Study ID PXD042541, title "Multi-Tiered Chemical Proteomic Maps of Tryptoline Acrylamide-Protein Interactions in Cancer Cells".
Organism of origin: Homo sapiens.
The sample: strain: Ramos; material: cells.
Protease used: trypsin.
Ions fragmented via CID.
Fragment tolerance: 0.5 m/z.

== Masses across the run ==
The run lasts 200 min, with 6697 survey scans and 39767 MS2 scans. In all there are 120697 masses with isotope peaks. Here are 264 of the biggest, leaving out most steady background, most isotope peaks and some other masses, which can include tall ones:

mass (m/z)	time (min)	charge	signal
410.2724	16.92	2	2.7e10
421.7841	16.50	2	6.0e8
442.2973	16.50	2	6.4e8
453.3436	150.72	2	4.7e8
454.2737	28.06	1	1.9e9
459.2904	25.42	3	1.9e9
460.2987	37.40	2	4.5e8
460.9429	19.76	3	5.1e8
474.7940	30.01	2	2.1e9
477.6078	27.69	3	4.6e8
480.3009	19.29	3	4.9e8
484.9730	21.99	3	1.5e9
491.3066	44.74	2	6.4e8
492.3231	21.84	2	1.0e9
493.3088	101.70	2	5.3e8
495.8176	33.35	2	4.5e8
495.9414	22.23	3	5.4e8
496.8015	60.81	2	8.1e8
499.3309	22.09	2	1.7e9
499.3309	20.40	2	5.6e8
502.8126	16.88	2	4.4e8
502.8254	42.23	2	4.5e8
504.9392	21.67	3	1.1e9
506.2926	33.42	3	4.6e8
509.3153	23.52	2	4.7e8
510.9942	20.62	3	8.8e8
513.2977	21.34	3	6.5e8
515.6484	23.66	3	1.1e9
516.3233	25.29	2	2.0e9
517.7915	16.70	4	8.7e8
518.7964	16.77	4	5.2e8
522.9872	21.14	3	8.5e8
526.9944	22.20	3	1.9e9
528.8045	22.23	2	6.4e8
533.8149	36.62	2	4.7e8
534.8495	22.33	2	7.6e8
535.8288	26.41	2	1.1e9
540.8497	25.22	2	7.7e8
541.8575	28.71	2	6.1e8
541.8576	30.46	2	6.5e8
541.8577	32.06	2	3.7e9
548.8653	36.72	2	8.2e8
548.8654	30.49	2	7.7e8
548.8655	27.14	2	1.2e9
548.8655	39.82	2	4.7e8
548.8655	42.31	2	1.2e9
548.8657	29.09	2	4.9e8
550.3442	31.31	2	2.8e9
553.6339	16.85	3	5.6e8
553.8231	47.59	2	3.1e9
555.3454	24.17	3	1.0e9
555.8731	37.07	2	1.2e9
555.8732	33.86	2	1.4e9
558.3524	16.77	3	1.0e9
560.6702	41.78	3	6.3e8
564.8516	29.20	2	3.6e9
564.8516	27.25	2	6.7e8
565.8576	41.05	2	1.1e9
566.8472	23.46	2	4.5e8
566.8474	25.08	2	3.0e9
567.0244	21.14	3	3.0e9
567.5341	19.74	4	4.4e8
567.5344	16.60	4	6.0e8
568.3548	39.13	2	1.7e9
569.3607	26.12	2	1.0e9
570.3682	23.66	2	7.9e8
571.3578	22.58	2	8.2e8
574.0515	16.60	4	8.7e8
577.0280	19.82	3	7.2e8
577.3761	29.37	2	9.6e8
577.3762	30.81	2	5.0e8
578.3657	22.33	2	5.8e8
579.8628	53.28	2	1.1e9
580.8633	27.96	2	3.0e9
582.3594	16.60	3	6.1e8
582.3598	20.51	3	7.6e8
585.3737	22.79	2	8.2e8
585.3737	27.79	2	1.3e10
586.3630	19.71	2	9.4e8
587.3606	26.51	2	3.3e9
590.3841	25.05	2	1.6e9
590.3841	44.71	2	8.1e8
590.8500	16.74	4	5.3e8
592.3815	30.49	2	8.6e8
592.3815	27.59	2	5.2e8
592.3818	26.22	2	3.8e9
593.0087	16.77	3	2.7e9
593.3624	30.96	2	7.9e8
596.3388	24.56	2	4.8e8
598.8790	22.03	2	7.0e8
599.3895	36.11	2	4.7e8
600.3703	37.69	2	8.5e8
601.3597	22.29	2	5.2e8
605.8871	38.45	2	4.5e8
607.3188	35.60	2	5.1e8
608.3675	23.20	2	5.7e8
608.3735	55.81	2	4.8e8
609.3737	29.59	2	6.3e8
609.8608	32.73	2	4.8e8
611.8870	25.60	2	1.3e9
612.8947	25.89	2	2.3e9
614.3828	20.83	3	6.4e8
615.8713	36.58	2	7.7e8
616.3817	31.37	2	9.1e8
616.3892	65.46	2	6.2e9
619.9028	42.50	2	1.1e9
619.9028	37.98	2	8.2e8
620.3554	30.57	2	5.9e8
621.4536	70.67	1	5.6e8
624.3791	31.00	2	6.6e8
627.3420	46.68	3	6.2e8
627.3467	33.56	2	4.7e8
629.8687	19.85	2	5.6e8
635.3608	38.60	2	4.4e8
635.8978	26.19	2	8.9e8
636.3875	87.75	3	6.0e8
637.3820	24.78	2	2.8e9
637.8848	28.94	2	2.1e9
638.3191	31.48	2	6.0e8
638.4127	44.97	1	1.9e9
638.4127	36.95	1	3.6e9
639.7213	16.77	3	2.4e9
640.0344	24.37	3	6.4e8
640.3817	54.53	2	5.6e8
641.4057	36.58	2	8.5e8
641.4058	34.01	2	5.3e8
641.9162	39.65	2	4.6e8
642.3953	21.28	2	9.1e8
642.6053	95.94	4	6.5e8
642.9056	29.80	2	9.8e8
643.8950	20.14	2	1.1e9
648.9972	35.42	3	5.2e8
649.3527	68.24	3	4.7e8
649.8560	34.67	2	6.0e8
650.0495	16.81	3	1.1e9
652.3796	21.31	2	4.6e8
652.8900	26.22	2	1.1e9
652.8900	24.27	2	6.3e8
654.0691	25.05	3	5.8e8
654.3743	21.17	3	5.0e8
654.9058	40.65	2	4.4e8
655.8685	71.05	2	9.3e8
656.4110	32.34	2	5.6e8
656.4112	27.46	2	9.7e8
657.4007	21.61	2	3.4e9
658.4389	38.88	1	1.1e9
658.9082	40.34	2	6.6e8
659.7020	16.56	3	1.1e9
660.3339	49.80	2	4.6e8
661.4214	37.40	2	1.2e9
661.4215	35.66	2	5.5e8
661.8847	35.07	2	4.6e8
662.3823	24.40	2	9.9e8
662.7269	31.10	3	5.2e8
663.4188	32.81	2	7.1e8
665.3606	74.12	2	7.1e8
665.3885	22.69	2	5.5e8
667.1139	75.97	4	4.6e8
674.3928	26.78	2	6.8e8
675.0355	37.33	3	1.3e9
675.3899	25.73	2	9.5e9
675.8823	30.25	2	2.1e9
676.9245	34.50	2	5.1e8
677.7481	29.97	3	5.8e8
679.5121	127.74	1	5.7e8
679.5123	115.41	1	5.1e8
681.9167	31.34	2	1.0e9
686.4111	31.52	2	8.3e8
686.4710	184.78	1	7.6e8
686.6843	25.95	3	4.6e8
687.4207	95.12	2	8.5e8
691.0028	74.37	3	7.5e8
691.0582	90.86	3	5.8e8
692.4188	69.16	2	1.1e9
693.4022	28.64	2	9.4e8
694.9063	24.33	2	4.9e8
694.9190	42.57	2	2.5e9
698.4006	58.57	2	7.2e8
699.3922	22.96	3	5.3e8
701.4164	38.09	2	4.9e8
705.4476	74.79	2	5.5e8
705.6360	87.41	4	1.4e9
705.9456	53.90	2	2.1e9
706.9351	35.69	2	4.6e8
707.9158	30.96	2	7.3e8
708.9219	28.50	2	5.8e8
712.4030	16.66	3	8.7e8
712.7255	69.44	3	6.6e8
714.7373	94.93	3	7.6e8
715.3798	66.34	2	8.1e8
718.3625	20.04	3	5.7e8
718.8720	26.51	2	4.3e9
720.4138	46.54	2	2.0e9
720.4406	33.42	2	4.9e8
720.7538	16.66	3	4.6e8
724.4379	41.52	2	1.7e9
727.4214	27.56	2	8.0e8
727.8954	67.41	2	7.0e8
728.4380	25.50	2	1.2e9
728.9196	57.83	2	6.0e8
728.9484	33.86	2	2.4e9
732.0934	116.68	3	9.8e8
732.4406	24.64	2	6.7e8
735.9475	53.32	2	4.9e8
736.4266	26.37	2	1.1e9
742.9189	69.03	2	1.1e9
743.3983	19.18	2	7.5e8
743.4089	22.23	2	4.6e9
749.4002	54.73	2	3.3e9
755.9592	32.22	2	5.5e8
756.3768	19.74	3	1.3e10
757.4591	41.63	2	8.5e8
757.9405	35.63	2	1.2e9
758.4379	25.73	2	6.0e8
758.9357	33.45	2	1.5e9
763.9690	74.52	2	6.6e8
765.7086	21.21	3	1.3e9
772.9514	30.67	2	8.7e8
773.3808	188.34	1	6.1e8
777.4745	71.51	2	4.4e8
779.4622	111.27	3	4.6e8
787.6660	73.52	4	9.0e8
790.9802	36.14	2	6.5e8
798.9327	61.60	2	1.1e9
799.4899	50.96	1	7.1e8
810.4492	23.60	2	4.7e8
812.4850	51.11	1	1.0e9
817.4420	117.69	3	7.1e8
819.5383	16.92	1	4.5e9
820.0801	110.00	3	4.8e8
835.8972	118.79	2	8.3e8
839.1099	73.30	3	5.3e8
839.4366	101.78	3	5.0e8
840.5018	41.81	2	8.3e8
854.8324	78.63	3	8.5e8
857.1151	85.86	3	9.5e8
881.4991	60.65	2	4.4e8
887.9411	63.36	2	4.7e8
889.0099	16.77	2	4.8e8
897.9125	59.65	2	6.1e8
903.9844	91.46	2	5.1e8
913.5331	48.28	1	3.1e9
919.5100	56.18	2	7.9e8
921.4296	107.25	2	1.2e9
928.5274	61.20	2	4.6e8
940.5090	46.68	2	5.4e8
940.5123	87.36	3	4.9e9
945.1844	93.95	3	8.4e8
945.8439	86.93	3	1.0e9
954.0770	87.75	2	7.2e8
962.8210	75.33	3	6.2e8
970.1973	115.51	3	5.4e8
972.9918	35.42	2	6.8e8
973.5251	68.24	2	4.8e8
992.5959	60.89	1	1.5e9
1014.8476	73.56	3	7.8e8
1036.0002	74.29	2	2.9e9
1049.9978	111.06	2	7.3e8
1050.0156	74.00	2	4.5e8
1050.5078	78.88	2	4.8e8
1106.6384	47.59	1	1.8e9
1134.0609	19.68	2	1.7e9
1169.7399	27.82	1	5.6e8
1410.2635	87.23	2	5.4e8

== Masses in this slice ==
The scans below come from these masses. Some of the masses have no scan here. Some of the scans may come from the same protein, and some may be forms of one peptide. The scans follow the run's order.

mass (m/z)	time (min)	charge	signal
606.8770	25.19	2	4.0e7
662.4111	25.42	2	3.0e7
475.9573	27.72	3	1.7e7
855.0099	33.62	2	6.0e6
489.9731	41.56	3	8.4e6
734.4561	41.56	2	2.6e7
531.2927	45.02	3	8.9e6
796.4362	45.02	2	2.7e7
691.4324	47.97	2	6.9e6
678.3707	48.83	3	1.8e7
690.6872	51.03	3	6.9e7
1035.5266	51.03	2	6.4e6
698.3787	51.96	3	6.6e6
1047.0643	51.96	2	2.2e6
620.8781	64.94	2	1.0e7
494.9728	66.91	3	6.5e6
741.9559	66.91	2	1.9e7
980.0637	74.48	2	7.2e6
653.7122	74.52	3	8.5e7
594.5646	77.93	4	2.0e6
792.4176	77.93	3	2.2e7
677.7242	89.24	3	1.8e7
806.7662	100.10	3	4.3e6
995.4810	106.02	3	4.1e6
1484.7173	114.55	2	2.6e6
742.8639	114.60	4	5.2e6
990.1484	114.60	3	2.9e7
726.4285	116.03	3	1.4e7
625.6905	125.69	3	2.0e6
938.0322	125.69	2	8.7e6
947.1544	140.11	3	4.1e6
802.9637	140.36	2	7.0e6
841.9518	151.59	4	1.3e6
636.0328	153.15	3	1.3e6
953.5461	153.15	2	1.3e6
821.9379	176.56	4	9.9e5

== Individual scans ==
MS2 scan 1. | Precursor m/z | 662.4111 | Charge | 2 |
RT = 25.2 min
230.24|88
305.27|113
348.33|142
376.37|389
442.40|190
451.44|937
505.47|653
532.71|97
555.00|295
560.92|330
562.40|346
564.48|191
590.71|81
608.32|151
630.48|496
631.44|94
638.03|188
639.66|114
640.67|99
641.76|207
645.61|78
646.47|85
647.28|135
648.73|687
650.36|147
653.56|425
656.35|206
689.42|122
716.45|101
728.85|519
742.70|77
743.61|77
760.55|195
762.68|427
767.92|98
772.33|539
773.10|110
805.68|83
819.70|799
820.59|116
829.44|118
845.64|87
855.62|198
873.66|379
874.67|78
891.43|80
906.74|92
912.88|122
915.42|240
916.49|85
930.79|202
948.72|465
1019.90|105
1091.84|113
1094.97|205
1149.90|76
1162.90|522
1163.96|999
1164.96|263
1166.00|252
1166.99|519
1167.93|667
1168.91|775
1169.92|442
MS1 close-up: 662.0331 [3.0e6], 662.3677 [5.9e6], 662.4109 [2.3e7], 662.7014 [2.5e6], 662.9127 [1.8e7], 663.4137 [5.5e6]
Candidate sequences: {"[TMTpro]-AEGPTIK[TMTpro]": "95%"}
Ion assignments: 348.33 [a1]; 376.37 [b1]; 451.44 [y1]; 505.47 [b2]; 562.40 [b3]; 564.48 [y2]; 653.56 [precursor-H2O++]; 742.70 [b5-H2O]; 760.55 [b5]; 762.68 [y4]; 819.70 [y5]; 820.59 [y5 isotope]; 845.64 [a6]; 855.62 [b6-H2O]; 873.66 [b6]; 874.67 [b6 isotope]; 948.72 [y6]

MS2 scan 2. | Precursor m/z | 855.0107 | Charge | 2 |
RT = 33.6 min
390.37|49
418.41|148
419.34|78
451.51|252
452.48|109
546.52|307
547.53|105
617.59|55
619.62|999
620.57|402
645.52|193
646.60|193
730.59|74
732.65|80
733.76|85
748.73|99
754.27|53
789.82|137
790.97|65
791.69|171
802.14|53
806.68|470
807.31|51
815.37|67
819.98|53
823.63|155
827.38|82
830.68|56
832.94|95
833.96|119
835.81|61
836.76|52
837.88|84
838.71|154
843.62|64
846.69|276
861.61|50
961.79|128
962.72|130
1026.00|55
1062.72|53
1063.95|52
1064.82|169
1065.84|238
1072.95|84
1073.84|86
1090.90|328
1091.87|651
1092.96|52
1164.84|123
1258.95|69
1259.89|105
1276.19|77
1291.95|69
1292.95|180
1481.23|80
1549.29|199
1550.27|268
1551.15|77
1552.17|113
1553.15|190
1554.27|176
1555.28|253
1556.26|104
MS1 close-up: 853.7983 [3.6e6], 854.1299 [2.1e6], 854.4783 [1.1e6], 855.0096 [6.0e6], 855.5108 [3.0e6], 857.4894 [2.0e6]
Candidate sequences: {"[TMTpro]-LQVSQTEPAK[TMTpro]": "99%"}
Ion assignments: 390.37 [a1]; 418.41 [b1]; 451.51 [y1]; 546.52 [b2]; 547.53 [b2 isotope]; 617.59 [a3]; 619.62 [y3]; 620.57 [y3 isotope]; 645.52 [b3]; 646.60 [y9++]; 730.59 [y4-H2O]; 732.65 [b4]; 748.73 [y4]; 843.62 [b5-NH3]; 961.79 [b6]; 1062.72 [a7]; 1064.82 [y7]; 1073.84 [b7-NH3]; 1090.90 [b7]; 1258.95 [b9]; 1291.95 [y9]

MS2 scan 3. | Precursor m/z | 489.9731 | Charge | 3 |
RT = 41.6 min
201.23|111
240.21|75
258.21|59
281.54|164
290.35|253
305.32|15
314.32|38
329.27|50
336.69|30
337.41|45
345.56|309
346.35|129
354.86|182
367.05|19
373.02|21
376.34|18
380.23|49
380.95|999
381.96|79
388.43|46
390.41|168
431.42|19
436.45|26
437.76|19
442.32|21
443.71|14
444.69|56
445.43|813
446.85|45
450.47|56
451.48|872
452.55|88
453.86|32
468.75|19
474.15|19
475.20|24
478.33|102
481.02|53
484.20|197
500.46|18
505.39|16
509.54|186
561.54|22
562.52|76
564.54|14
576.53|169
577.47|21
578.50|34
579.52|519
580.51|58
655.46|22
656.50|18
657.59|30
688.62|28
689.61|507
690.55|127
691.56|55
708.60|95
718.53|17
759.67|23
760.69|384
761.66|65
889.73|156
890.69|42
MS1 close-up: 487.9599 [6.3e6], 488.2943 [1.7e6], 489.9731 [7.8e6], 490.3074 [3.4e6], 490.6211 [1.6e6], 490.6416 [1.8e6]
Candidate sequences: {"[TMTpro]-SLALAEQK[TMTpro]": "99%"}
Ion assignments: 290.35 [y2++]; 345.56 [b4++]; 354.86 [y3++]; 380.95 [b5++]; 390.41 [y4++]; 436.45 [b6-H2O++]; 445.43 [b6++]; 446.85 [y5++]; 451.48 [y1]; 452.55 [y1 isotope]; 484.20 [precursor-H2O+++]; 509.54 [b7++]; 561.54 [y2-H2O]; 562.52 [y2-NH3]; 576.53 [b3]; 577.47 [b3 isotope]; 579.52 [y2]; 580.51 [y2 isotope]; 689.61 [b4]; 708.60 [y3]; 760.69 [b5]; 761.66 [b5 isotope]; 889.73 [b6]; 890.69 [b6 isotope]

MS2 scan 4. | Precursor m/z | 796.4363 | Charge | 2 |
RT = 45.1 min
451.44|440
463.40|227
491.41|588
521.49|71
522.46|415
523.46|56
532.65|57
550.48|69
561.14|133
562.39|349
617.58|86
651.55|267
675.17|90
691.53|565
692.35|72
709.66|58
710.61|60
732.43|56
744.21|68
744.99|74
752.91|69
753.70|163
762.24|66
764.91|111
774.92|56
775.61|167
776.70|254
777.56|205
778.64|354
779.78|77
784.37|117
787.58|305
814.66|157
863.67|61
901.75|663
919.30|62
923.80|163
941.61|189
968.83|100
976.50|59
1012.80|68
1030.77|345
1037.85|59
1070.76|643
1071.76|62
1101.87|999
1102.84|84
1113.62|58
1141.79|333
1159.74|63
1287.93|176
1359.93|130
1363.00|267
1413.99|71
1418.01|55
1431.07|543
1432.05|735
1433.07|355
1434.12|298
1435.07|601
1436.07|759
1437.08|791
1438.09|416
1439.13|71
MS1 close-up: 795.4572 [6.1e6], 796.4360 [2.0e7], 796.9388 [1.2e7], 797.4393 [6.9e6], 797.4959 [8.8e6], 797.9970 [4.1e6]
Candidate sequences: {"[TMTpro]-WAESYEAK[TMTpro]": "99%"}
Ion assignments: 451.44 [y1]; 463.40 [a1]; 491.41 [b1]; 522.46 [y2]; 523.46 [y2 isotope]; 562.39 [b2]; 651.55 [y3]; 691.53 [b3]; 692.35 [b3 isotope]; 778.64 [b4]; 779.78 [b4 isotope]; 787.58 [precursor-H2O++]; 814.66 [y4]; 901.75 [y5]; 923.80 [b5-H2O]; 941.61 [b5]; 1012.80 [y6-H2O]; 1030.77 [y6]; 1070.76 [b6]; 1071.76 [b6 isotope]; 1101.87 [y7]; 1102.84 [y7 isotope]; 1141.79 [b7]

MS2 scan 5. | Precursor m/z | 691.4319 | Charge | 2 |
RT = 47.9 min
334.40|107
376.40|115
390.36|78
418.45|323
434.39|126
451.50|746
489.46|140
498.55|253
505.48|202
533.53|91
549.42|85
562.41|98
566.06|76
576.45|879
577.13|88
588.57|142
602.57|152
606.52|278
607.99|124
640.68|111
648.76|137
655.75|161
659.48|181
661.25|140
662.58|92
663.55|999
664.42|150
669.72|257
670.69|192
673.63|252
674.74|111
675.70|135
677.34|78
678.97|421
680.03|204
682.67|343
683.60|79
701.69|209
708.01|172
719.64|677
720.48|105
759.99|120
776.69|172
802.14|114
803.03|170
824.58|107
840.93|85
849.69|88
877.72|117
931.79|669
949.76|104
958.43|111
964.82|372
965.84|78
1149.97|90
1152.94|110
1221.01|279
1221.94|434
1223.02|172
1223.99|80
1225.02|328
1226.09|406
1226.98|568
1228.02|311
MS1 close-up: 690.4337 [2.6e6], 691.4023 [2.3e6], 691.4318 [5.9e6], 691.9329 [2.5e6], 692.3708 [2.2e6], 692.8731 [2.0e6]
Candidate sequences: {"[TMTpro]-LSTLPDK[TMTpro]": "99%"}
Ion assignments: 390.36 [a1]; 418.45 [b1]; 451.50 [y1]; 505.48 [b2]; 549.42 [y2-NH3]; 588.57 [b3-H2O]; 606.52 [b3]; 663.55 [y3]; 664.42 [y3 isotope]; 682.67 [precursor-H2O++]; 701.69 [b4-H2O]; 719.64 [b4]; 720.48 [b4 isotope]; 776.69 [y4]; 877.72 [y5]; 931.79 [b6]; 964.82 [y6]; 965.84 [y6 isotope]

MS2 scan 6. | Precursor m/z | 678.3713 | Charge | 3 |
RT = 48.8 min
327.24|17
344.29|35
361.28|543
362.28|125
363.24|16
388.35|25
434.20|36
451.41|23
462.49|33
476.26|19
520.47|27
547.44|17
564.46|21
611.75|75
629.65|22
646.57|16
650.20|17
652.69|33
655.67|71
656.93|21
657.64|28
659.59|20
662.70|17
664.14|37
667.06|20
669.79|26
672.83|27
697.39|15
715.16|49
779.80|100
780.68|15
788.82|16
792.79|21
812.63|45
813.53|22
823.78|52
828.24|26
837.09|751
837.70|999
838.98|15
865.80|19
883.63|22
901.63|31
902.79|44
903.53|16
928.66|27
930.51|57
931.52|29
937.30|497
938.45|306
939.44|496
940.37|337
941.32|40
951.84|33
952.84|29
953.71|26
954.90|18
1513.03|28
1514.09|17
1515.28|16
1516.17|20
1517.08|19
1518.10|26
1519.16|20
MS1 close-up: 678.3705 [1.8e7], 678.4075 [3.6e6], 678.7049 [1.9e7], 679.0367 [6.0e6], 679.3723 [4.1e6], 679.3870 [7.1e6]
Candidate sequences: {"[TMTpro]-SQYEALK[TMTpro]EDWR": "95%"}
Ion assignments: 361.28 [y2]; 362.28 [y2 isotope]; 520.47 [b2]; 715.16 [b7++]; 779.80 [b8++]; 837.09 [b9++]; 883.63 [b5]

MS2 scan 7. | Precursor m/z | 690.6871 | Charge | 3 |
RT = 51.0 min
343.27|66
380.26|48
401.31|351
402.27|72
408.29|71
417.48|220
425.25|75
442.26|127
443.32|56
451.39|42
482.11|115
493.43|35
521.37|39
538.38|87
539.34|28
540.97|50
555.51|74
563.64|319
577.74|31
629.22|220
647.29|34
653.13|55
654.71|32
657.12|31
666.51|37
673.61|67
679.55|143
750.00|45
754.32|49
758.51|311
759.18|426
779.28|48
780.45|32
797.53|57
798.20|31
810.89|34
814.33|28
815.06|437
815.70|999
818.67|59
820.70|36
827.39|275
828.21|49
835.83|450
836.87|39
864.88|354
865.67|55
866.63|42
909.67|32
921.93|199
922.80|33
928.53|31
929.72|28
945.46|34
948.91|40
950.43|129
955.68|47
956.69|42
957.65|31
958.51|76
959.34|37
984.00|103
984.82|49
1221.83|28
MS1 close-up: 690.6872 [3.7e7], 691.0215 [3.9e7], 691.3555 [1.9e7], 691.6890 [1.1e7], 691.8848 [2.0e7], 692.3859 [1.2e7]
Candidate sequences: {"NGGNVLQMMYEK[TMTpro]PER": "99%"}
Ion assignments: 343.27 [b4]; 401.31 [y3]; 402.27 [y3 isotope]; 417.48 [y4++]; 425.25 [b5-NH3]; 442.26 [b5]; 482.11 [y5++]; 538.38 [b6-NH3]; 539.34 [b6-NH3 isotope]; 555.51 [b6]; 563.64 [y6++]; 629.22 [y7++]; 758.51 [y9++]; 815.06 [y10++]; 835.83 [b12++]; 864.88 [y11++]; 921.93 [y12++]; 945.46 [b9]; 950.43 [y13++]

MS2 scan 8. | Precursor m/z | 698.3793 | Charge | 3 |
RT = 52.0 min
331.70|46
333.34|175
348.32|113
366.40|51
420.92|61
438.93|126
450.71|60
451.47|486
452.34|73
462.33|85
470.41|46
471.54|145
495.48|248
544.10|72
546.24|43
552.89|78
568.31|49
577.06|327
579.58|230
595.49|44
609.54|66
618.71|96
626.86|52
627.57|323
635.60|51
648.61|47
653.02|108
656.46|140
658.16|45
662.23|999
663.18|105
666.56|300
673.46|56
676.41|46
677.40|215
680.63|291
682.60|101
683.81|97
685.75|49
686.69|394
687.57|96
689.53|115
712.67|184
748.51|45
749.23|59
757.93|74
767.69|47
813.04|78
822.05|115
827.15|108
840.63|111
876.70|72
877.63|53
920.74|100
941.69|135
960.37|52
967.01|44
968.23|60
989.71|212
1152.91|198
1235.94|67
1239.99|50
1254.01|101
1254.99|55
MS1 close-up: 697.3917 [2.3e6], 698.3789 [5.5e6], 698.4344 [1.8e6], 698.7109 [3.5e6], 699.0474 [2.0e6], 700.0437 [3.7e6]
Candidate sequences: {"[TMTpro]-SLENQLYTC[Carbamidomethyl]TQK[TMTpro]": "99%"}
Ion assignments: 420.92 [y4++]; 438.93 [b5++]; 451.47 [y1]; 452.34 [y1 isotope]; 471.54 [y5++]; 495.48 [b6++]; 552.89 [y6++]; 577.06 [b7++]; 579.58 [y2]; 609.54 [y7++]; 618.71 [b8-H2O++]; 627.57 [b8++]; 673.46 [y8++]; 680.63 [y3]; 748.51 [b4]; 749.23 [b10-H2O++]; 813.04 [b11-H2O++]; 822.05 [b11++]; 840.63 [y4]; 876.70 [b5]; 941.69 [y5]; 989.71 [b6]; 1152.91 [b7]

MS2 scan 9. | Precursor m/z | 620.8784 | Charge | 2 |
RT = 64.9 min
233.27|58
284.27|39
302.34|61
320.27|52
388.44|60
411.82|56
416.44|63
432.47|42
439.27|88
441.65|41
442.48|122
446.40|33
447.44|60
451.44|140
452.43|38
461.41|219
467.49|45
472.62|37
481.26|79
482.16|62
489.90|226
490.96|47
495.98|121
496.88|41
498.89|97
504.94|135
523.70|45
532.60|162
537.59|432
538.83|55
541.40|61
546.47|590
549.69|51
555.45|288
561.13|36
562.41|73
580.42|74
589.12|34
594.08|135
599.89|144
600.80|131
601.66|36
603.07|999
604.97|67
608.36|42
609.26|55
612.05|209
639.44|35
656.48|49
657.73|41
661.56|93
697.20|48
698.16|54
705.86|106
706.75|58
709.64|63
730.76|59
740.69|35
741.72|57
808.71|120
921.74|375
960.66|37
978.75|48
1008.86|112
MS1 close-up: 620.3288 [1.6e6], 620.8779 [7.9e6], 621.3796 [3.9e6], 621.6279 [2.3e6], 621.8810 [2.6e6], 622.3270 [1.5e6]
Candidate sequences: {"VK[TMTpro]EFLSTL": "95%"}
Ion assignments: 233.27 [y2]; 302.34 [y3-H2O]; 320.27 [y3]; 461.41 [b5++]; 504.94 [b6++]; 532.60 [b2]; 546.47 [b7-H2O++]; 555.45 [b7++]; 580.42 [y5]; 612.05 [precursor-H2O++]; 661.56 [b3]; 709.64 [y6]; 808.71 [b4]; 921.74 [b5]; 1008.86 [b6]

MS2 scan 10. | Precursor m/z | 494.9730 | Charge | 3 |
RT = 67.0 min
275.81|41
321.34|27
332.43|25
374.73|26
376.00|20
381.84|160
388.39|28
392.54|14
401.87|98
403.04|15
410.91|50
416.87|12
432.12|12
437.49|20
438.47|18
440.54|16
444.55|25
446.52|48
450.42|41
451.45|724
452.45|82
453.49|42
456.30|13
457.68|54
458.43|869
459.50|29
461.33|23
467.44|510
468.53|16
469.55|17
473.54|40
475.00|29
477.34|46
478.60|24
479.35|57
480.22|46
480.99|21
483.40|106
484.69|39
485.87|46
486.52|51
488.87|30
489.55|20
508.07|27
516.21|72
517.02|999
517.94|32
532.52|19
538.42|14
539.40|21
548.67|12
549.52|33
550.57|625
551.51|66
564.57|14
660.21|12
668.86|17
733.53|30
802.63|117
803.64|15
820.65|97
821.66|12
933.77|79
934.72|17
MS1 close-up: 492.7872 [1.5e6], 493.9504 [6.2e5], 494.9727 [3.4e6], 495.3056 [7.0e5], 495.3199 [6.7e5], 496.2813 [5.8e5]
Candidate sequences: {"[TMTpro]-ATEDVLVK[TMTpro]": "90%"}
Ion assignments: 381.84 [y4++]; 401.87 [b5-H2O++]; 410.91 [b5++]; 451.45 [y1]; 452.45 [y1 isotope]; 458.43 [b6-H2O++]; 467.44 [b6++]; 477.34 [b2]; 517.02 [b7++]; 550.57 [y2]; 551.51 [y2 isotope]; 802.63 [b5-H2O]; 803.64 [b5-H2O isotope]; 820.65 [b5]; 821.66 [b5 isotope]; 933.77 [b6]; 934.72 [b6 isotope]

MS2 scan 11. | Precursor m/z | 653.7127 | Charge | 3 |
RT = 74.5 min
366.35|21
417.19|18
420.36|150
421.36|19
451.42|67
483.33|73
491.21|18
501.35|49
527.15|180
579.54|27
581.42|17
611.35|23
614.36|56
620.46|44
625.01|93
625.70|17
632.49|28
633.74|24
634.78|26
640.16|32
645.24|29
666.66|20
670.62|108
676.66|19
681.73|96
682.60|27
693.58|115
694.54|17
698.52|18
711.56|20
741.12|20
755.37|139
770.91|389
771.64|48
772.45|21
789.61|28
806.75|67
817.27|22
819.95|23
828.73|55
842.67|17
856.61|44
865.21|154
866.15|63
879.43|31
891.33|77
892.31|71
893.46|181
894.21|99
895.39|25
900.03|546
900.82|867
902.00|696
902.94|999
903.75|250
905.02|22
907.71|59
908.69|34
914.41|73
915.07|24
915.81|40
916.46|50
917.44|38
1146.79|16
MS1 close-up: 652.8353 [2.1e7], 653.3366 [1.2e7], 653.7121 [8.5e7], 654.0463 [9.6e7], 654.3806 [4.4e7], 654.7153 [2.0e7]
Candidate sequences: {"[TMTpro]-DAEK[TMTpro]PVLFFER": "99%"}
Ion assignments: 420.36 [b1]; 421.36 [b1 isotope]; 451.42 [y3]; 527.15 [b4++]; 620.46 [b3]; 625.01 [b6++]; 670.62 [y8++]; 681.73 [b7++]; 693.58 [y5-H2O]; 694.54 [y5-H2O isotope]; 711.56 [y5]; 755.37 [b8++]; 770.91 [y10++]; 828.73 [b9++]; 893.46 [b10++]; 907.71 [y7]; 908.69 [y7 isotope]

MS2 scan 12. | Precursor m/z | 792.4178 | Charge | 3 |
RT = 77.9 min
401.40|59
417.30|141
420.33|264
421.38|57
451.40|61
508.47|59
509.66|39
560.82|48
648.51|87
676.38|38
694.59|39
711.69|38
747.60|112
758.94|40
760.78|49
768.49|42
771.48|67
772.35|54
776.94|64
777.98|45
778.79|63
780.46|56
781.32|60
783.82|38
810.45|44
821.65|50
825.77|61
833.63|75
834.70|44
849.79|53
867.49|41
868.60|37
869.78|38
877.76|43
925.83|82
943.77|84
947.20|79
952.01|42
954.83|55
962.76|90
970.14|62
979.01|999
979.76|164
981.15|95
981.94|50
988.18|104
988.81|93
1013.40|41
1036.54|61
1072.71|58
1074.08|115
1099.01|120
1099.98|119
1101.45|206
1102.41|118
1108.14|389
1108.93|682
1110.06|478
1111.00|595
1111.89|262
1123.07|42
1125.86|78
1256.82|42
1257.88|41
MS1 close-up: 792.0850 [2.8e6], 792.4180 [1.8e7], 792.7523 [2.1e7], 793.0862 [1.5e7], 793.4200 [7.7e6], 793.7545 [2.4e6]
Relative to scan 7, the neutral mass is about 305.19 Da heavier. Shared peaks include scan 7's y3 and y4++. Moved by the same mass, divided by the ion's charge: scan 7's b4 to 648.51, b5 to 747.60, b12++ to 988.18.
Candidate sequences: {"[TMTpro]-N[Deamidated]GGNVLQMMYEK[TMTpro]PER": "90%", "[TMTpro]-NGGN[Deamidated]VLQMMYEK[TMTpro]PER": "10%"}
The doubt is over which residue is modified.
Ion assignments under the best match: 401.40 [y3]; 417.30 [y4++]; 420.33 [b1]; 421.38 [b1 isotope]; 648.51 [b4]; 694.59 [y8++]; 747.60 [b5]; 833.63 [y4]; 834.70 [y4 isotope]; 962.76 [y5]; 988.18 [b12++]; 1101.45 [b14++]; 1125.86 [y6]; 1256.82 [y7]; 1257.88 [y7 isotope]

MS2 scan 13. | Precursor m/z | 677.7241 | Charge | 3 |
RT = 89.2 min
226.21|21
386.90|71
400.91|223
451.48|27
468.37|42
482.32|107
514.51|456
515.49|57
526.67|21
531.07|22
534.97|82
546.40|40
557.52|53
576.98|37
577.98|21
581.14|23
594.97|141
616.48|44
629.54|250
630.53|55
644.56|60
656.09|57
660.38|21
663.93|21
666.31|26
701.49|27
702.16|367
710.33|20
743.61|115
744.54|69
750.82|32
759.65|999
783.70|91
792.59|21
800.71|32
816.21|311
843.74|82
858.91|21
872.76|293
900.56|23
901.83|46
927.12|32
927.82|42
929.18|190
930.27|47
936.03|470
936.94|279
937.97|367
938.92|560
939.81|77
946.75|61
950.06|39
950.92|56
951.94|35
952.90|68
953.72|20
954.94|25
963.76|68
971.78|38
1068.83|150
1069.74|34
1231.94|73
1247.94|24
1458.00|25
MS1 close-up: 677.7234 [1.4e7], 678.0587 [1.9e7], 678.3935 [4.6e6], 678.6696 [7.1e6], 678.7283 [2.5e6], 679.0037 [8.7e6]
Candidate sequences: {"[TMTpro]-RLPEYPQVDDLLLR": "99%"}
Ion assignments: 400.91 [b4++]; 482.32 [b5++]; 514.51 [y4]; 515.49 [y4 isotope]; 531.07 [b6++]; 534.97 [y9++]; 557.52 [b2-NH3]; 594.97 [b7++]; 616.48 [y10++]; 629.54 [y5]; 630.53 [y5 isotope]; 644.56 [b8++]; 702.16 [b9++]; 759.65 [b10++]; 783.70 [b4-NH3]; 800.71 [b4]; 816.21 [b11++]; 843.74 [y7]; 872.76 [b12++]; 929.18 [b13++]; 946.75 [b5-NH3]; 963.76 [b5]; 971.78 [y8]; 1068.83 [y9]; 1069.74 [y9 isotope]; 1231.94 [y10]; 1458.00 [y12]

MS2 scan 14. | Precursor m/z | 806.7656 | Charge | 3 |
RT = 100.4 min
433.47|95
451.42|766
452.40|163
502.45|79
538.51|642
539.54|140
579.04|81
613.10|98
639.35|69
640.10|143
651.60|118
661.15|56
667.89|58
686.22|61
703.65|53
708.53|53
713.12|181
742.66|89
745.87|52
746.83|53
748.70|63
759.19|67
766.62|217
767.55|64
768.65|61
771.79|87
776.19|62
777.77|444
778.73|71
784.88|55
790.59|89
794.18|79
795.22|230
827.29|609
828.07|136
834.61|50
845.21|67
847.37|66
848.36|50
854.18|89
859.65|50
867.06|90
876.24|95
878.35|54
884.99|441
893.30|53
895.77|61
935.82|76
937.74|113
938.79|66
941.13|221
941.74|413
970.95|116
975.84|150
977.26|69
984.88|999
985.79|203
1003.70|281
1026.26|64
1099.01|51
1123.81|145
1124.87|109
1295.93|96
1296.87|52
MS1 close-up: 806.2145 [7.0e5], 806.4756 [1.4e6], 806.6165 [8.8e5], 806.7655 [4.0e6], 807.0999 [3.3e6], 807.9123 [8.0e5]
Candidate sequences: {"[TMTpro]-QAQASFWTAEEVDLSK[TMTpro]": "99%"}
Ion assignments: 451.42 [y1]; 452.40 [y1 isotope]; 538.51 [y2]; 539.54 [y2 isotope]; 613.10 [b8++]; 651.60 [y3]; 703.65 [b4]; 713.12 [b10++]; 748.70 [y4-H2O]; 766.62 [y4]; 767.55 [y4 isotope]; 777.77 [b11++]; 790.59 [b5]; 827.29 [b12++]; 937.74 [b6]; 938.79 [b6 isotope]; 941.13 [b14++]; 975.84 [b15-H2O++]; 984.88 [b15++]; 1123.81 [y7 or b7]; 1295.93 [y9 or b9]

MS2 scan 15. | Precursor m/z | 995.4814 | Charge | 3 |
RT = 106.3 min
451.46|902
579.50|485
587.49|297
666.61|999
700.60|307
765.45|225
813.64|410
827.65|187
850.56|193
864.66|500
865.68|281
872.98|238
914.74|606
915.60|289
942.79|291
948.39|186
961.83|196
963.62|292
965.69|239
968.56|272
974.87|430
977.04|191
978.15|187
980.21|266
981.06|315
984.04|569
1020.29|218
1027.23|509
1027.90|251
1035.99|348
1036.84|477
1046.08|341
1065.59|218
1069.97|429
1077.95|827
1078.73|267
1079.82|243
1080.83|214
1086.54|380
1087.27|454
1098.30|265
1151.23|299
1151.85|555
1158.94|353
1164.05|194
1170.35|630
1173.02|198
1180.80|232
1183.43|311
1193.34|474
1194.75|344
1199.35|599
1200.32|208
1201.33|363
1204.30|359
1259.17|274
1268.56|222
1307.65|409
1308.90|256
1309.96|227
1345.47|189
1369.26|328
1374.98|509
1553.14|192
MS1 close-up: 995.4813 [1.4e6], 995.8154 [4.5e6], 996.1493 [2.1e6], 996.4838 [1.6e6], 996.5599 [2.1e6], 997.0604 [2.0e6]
Candidate sequences: {"[TMTpro]-WC[Carbamidomethyl]NVQSTQDEFEELTM[Oxidation]SQK[TMTpro]": "99%"}
Ion assignments: 451.46 [y1]; 579.50 [y2]; 666.61 [y3]; 765.45 [b3]; 813.64 [y4]; 850.56 [b11++]; 864.66 [b4]; 865.68 [b4 isotope]; 914.74 [y5]; 915.60 [y5 isotope]; 1027.23 [b14-H2O++]; 1027.90 [y6]; 1035.99 [b14++]; 1077.95 [b15-H2O++]; 1086.54 [b15++]; 1151.23 [b16-H2O++]; 1180.80 [b7]; 1194.75 [b17-H2O++]

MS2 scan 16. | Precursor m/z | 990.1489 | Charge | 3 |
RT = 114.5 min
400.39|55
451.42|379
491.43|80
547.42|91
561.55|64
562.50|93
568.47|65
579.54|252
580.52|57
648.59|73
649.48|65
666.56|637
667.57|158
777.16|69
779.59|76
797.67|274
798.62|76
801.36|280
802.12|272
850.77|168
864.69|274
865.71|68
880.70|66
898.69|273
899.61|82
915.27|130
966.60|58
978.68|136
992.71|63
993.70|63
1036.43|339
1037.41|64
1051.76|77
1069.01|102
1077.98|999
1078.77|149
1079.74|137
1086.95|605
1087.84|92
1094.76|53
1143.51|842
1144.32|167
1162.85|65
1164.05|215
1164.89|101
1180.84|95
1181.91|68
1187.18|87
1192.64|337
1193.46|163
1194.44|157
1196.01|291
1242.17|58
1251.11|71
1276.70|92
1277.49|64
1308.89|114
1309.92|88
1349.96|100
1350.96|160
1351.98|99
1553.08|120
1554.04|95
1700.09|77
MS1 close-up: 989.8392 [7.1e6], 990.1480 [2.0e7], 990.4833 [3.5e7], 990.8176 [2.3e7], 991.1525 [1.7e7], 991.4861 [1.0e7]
Against scan 15, the neutral mass is about 16.00 Da lighter. The peaks in common include scan 15's b4, b7, b11++, b14++, b15++, y1, y2 and y3. Moved by the same mass: scan 15's y4 to 797.67, y5 to 898.69.
Candidate sequences: {"[TMTpro]-WC[Carbamidomethyl]NVQSTQDEFEELTMSQK[TMTpro]": "99%"}
Ion assignments: 451.42 [y1]; 491.43 [b1]; 561.55 [y2-H2O]; 562.50 [y2-NH3]; 579.54 [y2]; 580.52 [y2 isotope]; 648.59 [y3-H2O]; 666.56 [y3]; 667.57 [y3 isotope]; 777.16 [b10++]; 779.59 [y4-H2O]; 797.67 [y4]; 798.62 [y4 isotope]; 850.77 [b11++]; 864.69 [b4]; 865.71 [b4 isotope]; 880.70 [y5-H2O]; 898.69 [y5]; 899.61 [y5 isotope]; 915.27 [b12++]; 992.71 [b5]; 993.70 [y6-H2O]; 1036.43 [b14++]; 1051.76 [a6]; 1077.98 [b15-H2O++]; 1086.95 [b15++]; 1143.51 [b16-H2O++]; 1162.85 [b7-H2O]; 1180.84 [b7]; 1181.91 [b7 isotope]; 1196.01 [b17++]; 1308.89 [b8]; 1309.92 [b8 isotope]; 1700.09 [b11]

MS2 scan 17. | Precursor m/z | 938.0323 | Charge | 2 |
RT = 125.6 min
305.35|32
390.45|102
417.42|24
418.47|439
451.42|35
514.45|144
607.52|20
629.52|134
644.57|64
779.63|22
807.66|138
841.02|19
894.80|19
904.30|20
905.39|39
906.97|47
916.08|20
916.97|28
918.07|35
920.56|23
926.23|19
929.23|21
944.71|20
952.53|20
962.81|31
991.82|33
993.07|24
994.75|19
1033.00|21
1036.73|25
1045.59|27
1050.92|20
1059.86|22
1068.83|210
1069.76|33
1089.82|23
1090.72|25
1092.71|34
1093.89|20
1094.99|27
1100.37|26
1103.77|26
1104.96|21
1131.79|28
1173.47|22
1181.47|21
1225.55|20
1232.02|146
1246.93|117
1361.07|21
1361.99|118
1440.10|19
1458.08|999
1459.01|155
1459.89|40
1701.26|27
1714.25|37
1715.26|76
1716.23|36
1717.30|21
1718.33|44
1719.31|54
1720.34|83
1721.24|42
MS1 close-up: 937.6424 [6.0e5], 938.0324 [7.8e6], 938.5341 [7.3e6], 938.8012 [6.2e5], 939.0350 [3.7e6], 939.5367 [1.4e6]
Compared with scan 13, this peptide measures about 156.10 Da lighter. The peaks in common include that scan's y4, y5, y9, y10 and y12. Moved by the same mass: that scan's b4 to 644.57 (b3 here), b5 to 807.66 (b4 here).
Candidate sequences: {"[TMTpro]-LPEYPQVDDLLLR": "99%"}
Ion assignments: 390.45 [a1]; 418.47 [b1]; 514.45 [y4]; 629.52 [y5]; 644.57 [b3]; 779.63 [a4]; 807.66 [b4]; 929.23 [precursor-H2O++]; 1050.92 [y9-H2O]; 1068.83 [y9]; 1069.76 [y9 isotope]; 1103.77 [a7]; 1131.79 [b7]; 1232.02 [y10]; 1246.93 [b8]; 1361.07 [y11]; 1361.99 [b9]; 1458.08 [y12]; 1459.01 [y12 isotope]; 1701.26 [b12]

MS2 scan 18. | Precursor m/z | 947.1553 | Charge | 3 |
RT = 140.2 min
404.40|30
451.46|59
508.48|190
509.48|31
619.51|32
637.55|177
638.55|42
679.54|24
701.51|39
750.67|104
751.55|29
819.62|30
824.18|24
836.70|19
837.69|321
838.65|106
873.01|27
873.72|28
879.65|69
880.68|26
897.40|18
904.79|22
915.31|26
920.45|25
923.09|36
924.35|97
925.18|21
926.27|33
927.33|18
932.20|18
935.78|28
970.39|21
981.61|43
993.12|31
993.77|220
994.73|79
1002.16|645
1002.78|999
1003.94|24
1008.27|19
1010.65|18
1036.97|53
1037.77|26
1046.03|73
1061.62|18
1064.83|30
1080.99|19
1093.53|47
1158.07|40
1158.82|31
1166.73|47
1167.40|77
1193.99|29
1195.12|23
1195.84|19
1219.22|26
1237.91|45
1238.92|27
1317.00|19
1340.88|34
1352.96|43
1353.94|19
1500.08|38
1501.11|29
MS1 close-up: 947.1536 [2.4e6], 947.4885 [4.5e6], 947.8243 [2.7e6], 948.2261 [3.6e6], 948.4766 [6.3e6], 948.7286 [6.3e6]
Candidate sequences: {"[TMTpro]-VFQAENPFDFM[Oxidation]ENISLEGK[TMTpro]": "99%"}
Ion assignments: 404.40 [b1]; 451.46 [y1]; 508.48 [y2]; 509.48 [y2 isotope]; 637.55 [y3]; 638.55 [y3 isotope]; 679.54 [b3]; 750.67 [y4 or b4]; 819.62 [y5-H2O]; 824.18 [b11++]; 837.69 [y5]; 838.65 [y5 isotope]; 879.65 [b5]; 880.68 [b5 isotope]; 924.35 [y13++]; 993.12 [b14-H2O++]; 993.77 [b6]; 994.73 [b6 isotope]; 1002.16 [b14++]; 1064.83 [y7]; 1166.73 [b17++]; 1193.99 [y8]; 1195.12 [y8 isotope]; 1237.91 [b8]; 1238.92 [b8 isotope]; 1340.88 [y9]; 1352.96 [b9]; 1353.94 [b9 isotope]; 1500.08 [b10]; 1501.11 [b10 isotope]

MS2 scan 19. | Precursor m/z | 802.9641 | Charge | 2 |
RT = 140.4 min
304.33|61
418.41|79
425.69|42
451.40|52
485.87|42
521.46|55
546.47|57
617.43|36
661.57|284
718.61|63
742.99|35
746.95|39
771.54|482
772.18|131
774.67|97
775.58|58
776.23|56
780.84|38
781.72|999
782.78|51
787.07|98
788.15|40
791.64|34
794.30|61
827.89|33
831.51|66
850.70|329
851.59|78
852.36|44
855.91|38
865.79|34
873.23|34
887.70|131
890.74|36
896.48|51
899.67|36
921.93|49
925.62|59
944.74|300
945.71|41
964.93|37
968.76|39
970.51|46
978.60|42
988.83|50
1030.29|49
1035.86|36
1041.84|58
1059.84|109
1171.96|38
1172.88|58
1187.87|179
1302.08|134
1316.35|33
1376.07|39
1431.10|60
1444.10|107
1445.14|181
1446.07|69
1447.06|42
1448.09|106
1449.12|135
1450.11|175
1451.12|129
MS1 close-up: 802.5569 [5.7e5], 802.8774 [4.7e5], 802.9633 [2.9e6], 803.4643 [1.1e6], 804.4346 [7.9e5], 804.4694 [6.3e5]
Candidate sequences: {"[TMTpro]-LQDIITALEER": "99%"}
Ion assignments: 304.33 [y2]; 418.41 [b1]; 617.43 [y5]; 661.57 [b3]; 718.61 [y6]; 774.67 [b4]; 775.58 [b4 isotope]; 794.30 [precursor-H2O++]; 887.70 [b5]; 944.74 [y8]; 945.71 [y8 isotope]; 988.83 [b6]; 1041.84 [b7-H2O]; 1059.84 [b7 or y9]; 1172.88 [b8]; 1187.87 [y10]; 1302.08 [b9]; 1431.10 [b10]

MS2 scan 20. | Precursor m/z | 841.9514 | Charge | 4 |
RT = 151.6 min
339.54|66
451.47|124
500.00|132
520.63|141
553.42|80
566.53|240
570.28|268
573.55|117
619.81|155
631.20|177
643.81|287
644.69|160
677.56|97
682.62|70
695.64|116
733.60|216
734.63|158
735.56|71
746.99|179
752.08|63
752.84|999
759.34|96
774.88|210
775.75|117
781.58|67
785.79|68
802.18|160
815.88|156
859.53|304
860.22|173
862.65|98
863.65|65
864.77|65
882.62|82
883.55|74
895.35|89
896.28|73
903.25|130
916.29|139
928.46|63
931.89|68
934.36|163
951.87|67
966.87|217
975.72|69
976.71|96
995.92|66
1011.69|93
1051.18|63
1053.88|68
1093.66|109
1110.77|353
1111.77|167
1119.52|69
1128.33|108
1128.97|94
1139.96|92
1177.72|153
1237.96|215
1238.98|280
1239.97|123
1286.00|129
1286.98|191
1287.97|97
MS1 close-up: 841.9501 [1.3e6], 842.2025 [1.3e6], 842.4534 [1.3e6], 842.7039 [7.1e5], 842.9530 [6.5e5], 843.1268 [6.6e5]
Candidate sequences: {"TNFDYLQEVPILTLDVNEDFK[TMTpro]DK[TMTpro]": "99%"}
Ion assignments: 451.47 [y1]; 500.00 [y3++]; 566.53 [y2]; 573.55 [y4++]; 682.62 [y12+++]; 695.64 [y6++]; 752.84 [y14+++ or y7++]; 785.79 [y15+++]; 802.18 [y8++]; 859.53 [y9++]; 916.29 [y10++]; 966.87 [y11++]; 1110.77 [b19++]; 1128.33 [y14++]; 1177.72 [y15++]

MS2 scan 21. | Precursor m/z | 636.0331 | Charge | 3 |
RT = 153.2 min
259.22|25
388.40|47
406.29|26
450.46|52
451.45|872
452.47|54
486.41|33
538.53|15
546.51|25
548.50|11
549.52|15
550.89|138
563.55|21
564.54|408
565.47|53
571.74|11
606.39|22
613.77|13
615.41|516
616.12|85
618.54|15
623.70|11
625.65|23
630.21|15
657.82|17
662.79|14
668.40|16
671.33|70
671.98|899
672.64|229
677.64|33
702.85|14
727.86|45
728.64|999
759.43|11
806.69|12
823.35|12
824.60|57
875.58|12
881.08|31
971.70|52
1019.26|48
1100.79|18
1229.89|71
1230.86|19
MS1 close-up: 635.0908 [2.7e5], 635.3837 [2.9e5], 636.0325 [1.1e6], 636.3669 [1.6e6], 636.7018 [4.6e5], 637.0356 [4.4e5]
Candidate sequences: {"[TMTpro]-LENYFEELLK[TMTpro]": "99%"}
Ion assignments: 451.45 [y1]; 452.47 [y1 isotope]; 486.41 [b5++]; 546.51 [y2-H2O]; 550.89 [b6++]; 564.54 [y2]; 565.47 [y2 isotope]; 606.39 [b7-H2O++]; 615.41 [b7++]; 671.98 [b8++]; 677.64 [y3]; 728.64 [b9++]; 824.60 [b4]; 971.70 [b5]; 1229.89 [b7]; 1230.86 [b7 isotope]

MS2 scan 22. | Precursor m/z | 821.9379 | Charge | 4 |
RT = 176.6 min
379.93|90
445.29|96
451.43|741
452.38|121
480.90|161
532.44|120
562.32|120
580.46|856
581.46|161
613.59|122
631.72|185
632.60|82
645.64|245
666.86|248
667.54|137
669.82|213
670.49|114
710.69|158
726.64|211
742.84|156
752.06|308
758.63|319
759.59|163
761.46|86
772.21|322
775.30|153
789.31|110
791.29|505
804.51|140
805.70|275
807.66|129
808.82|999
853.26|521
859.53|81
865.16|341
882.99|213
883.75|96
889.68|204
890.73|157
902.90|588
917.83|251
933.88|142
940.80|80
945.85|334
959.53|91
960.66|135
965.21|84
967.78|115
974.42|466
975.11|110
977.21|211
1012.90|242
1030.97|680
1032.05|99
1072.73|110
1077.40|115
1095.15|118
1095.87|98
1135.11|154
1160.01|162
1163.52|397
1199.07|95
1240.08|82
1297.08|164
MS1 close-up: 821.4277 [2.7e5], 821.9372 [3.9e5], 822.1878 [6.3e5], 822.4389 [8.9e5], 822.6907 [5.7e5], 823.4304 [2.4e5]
Candidate sequences: {"[TMTpro]-NILIMAGDEASTIAEIIEEC[Carbamidomethyl]GGLEK[TMTpro]": "99%"}
Ion assignments: 451.43 [y1]; 452.38 [y1 isotope]; 532.44 [b2]; 580.46 [y2]; 581.46 [y2 isotope]; 613.59 [y8++]; 645.64 [b3]; 726.64 [y10++]; 752.06 [b12-H2O++]; 758.63 [b4]; 759.59 [b4 isotope]; 791.29 [y11++]; 807.66 [y5]; 808.82 [b13-H2O++]; 853.26 [b14++]; 882.99 [y13++]; 889.68 [b5]; 917.83 [b15++]; 933.88 [y14++]; 960.66 [b6]; 965.21 [b16-H2O++]; 974.42 [b16++]; 977.21 [y15++]; 1012.90 [y16++]; 1030.97 [b17++]; 1077.40 [y17++]; 1095.15 [b18++]; 1160.01 [b19++]; 1163.52 [y19++]; 1297.08 [b22++]

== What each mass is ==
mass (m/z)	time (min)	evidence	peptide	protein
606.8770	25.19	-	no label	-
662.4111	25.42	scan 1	[TMTpro]-AEGPTIK[TMTpro]	TRAF3IP3
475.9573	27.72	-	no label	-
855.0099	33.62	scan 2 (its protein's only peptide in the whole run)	[TMTpro]-LQVSQTEPAK[TMTpro]	SPEN (rests on one peptide)
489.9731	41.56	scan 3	[TMTpro]-SLALAEQK[TMTpro]	TRAF3IP3
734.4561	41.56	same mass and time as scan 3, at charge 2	[TMTpro]-SLALAEQK[TMTpro]	TRAF3IP3
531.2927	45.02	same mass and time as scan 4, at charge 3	[TMTpro]-WAESYEAK[TMTpro]	TRAF3IP3
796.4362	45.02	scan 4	[TMTpro]-WAESYEAK[TMTpro]	TRAF3IP3
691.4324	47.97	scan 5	[TMTpro]-LSTLPDK[TMTpro]	URI1
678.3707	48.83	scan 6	[TMTpro]-SQYEALK[TMTpro]EDWR	TRAF3IP3
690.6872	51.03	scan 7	NGGNVLQMMYEK[TMTpro]PER	DCK
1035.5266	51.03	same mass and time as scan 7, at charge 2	NGGNVLQMMYEK[TMTpro]PER	DCK
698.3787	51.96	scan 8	[TMTpro]-SLENQLYTC[Carbamidomethyl]TQK[TMTpro]	TRAF3IP3
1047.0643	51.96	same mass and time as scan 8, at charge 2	[TMTpro]-SLENQLYTC[Carbamidomethyl]TQK[TMTpro]	TRAF3IP3
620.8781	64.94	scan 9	VK[TMTpro]EFLSTL	DCK
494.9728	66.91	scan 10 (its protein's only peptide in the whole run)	[TMTpro]-ATEDVLVK[TMTpro]	CLSTN1 (rests on one peptide)
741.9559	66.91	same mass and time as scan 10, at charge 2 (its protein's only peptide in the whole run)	[TMTpro]-ATEDVLVK[TMTpro]	CLSTN1 (rests on one peptide)
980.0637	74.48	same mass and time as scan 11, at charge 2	[TMTpro]-DAEK[TMTpro]PVLFFER	DCK
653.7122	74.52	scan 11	[TMTpro]-DAEK[TMTpro]PVLFFER	DCK
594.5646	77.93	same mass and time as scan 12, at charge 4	[TMTpro]-N[Deamidated]GGNVLQMMYEK[TMTpro]PER (site uncertain)	DCK
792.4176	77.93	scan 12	[TMTpro]-N[Deamidated]GGNVLQMMYEK[TMTpro]PER (site uncertain)	DCK
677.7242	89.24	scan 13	[TMTpro]-RLPEYPQVDDLLLR	EIF2B4
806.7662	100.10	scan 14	[TMTpro]-QAQASFWTAEEVDLSK[TMTpro]	RRM2B
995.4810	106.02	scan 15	[TMTpro]-WC[Carbamidomethyl]NVQSTQDEFEELTM[Oxidation]SQK[TMTpro]	DCK
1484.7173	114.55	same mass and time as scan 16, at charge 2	[TMTpro]-WC[Carbamidomethyl]NVQSTQDEFEELTMSQK[TMTpro]	DCK
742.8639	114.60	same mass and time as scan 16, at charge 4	[TMTpro]-WC[Carbamidomethyl]NVQSTQDEFEELTMSQK[TMTpro]	DCK
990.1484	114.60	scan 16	[TMTpro]-WC[Carbamidomethyl]NVQSTQDEFEELTMSQK[TMTpro]	DCK
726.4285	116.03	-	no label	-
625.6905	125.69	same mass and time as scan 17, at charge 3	[TMTpro]-LPEYPQVDDLLLR	EIF2B4
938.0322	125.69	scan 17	[TMTpro]-LPEYPQVDDLLLR	EIF2B4
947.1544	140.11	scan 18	[TMTpro]-VFQAENPFDFM[Oxidation]ENISLEGK[TMTpro]	RRM2B
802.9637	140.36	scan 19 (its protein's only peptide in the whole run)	[TMTpro]-LQDIITALEER	ITPR3 (rests on one peptide)
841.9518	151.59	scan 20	TNFDYLQEVPILTLDVNEDFK[TMTpro]DK[TMTpro]	DCK
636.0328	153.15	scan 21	[TMTpro]-LENYFEELLK[TMTpro]	TRIM24
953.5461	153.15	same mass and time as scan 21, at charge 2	[TMTpro]-LENYFEELLK[TMTpro]	TRIM24
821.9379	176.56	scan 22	[TMTpro]-NILIMAGDEASTIAEIIEEC[Carbamidomethyl]GGLEK[TMTpro]	KPNA3

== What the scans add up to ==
- Scans 1, 3, 4, 6 and 8: 5 peptides of TRAF3-interacting JNK-activating modulator (TRAF3IP3, Q9Y228). These scans cover residues 15-22, 170-176, 248-259, 307-314 and 320-330 of its 551 residues.
- Scans 7, 9, 11, 12, 15, 16 and 20: 5 peptides of Deoxycytidine kinase (DCK, P27707). These scans cover residues 58-91, 118-128, 223-245 and 253-260 of its 260 residues.
- Scans 13 and 17: 2 peptides of Translation initiation factor eIF2B subunit delta (EIF2B4, Q9UI10). These scans cover residues 143-156 of its 523 residues.
- Scans 14 and 18: 2 peptides of Ribonucleoside-diphosphate reductase subunit M2 B (RRM2B, Q7LG56). These scans cover residues 58-73 and 302-320 of its 351 residues.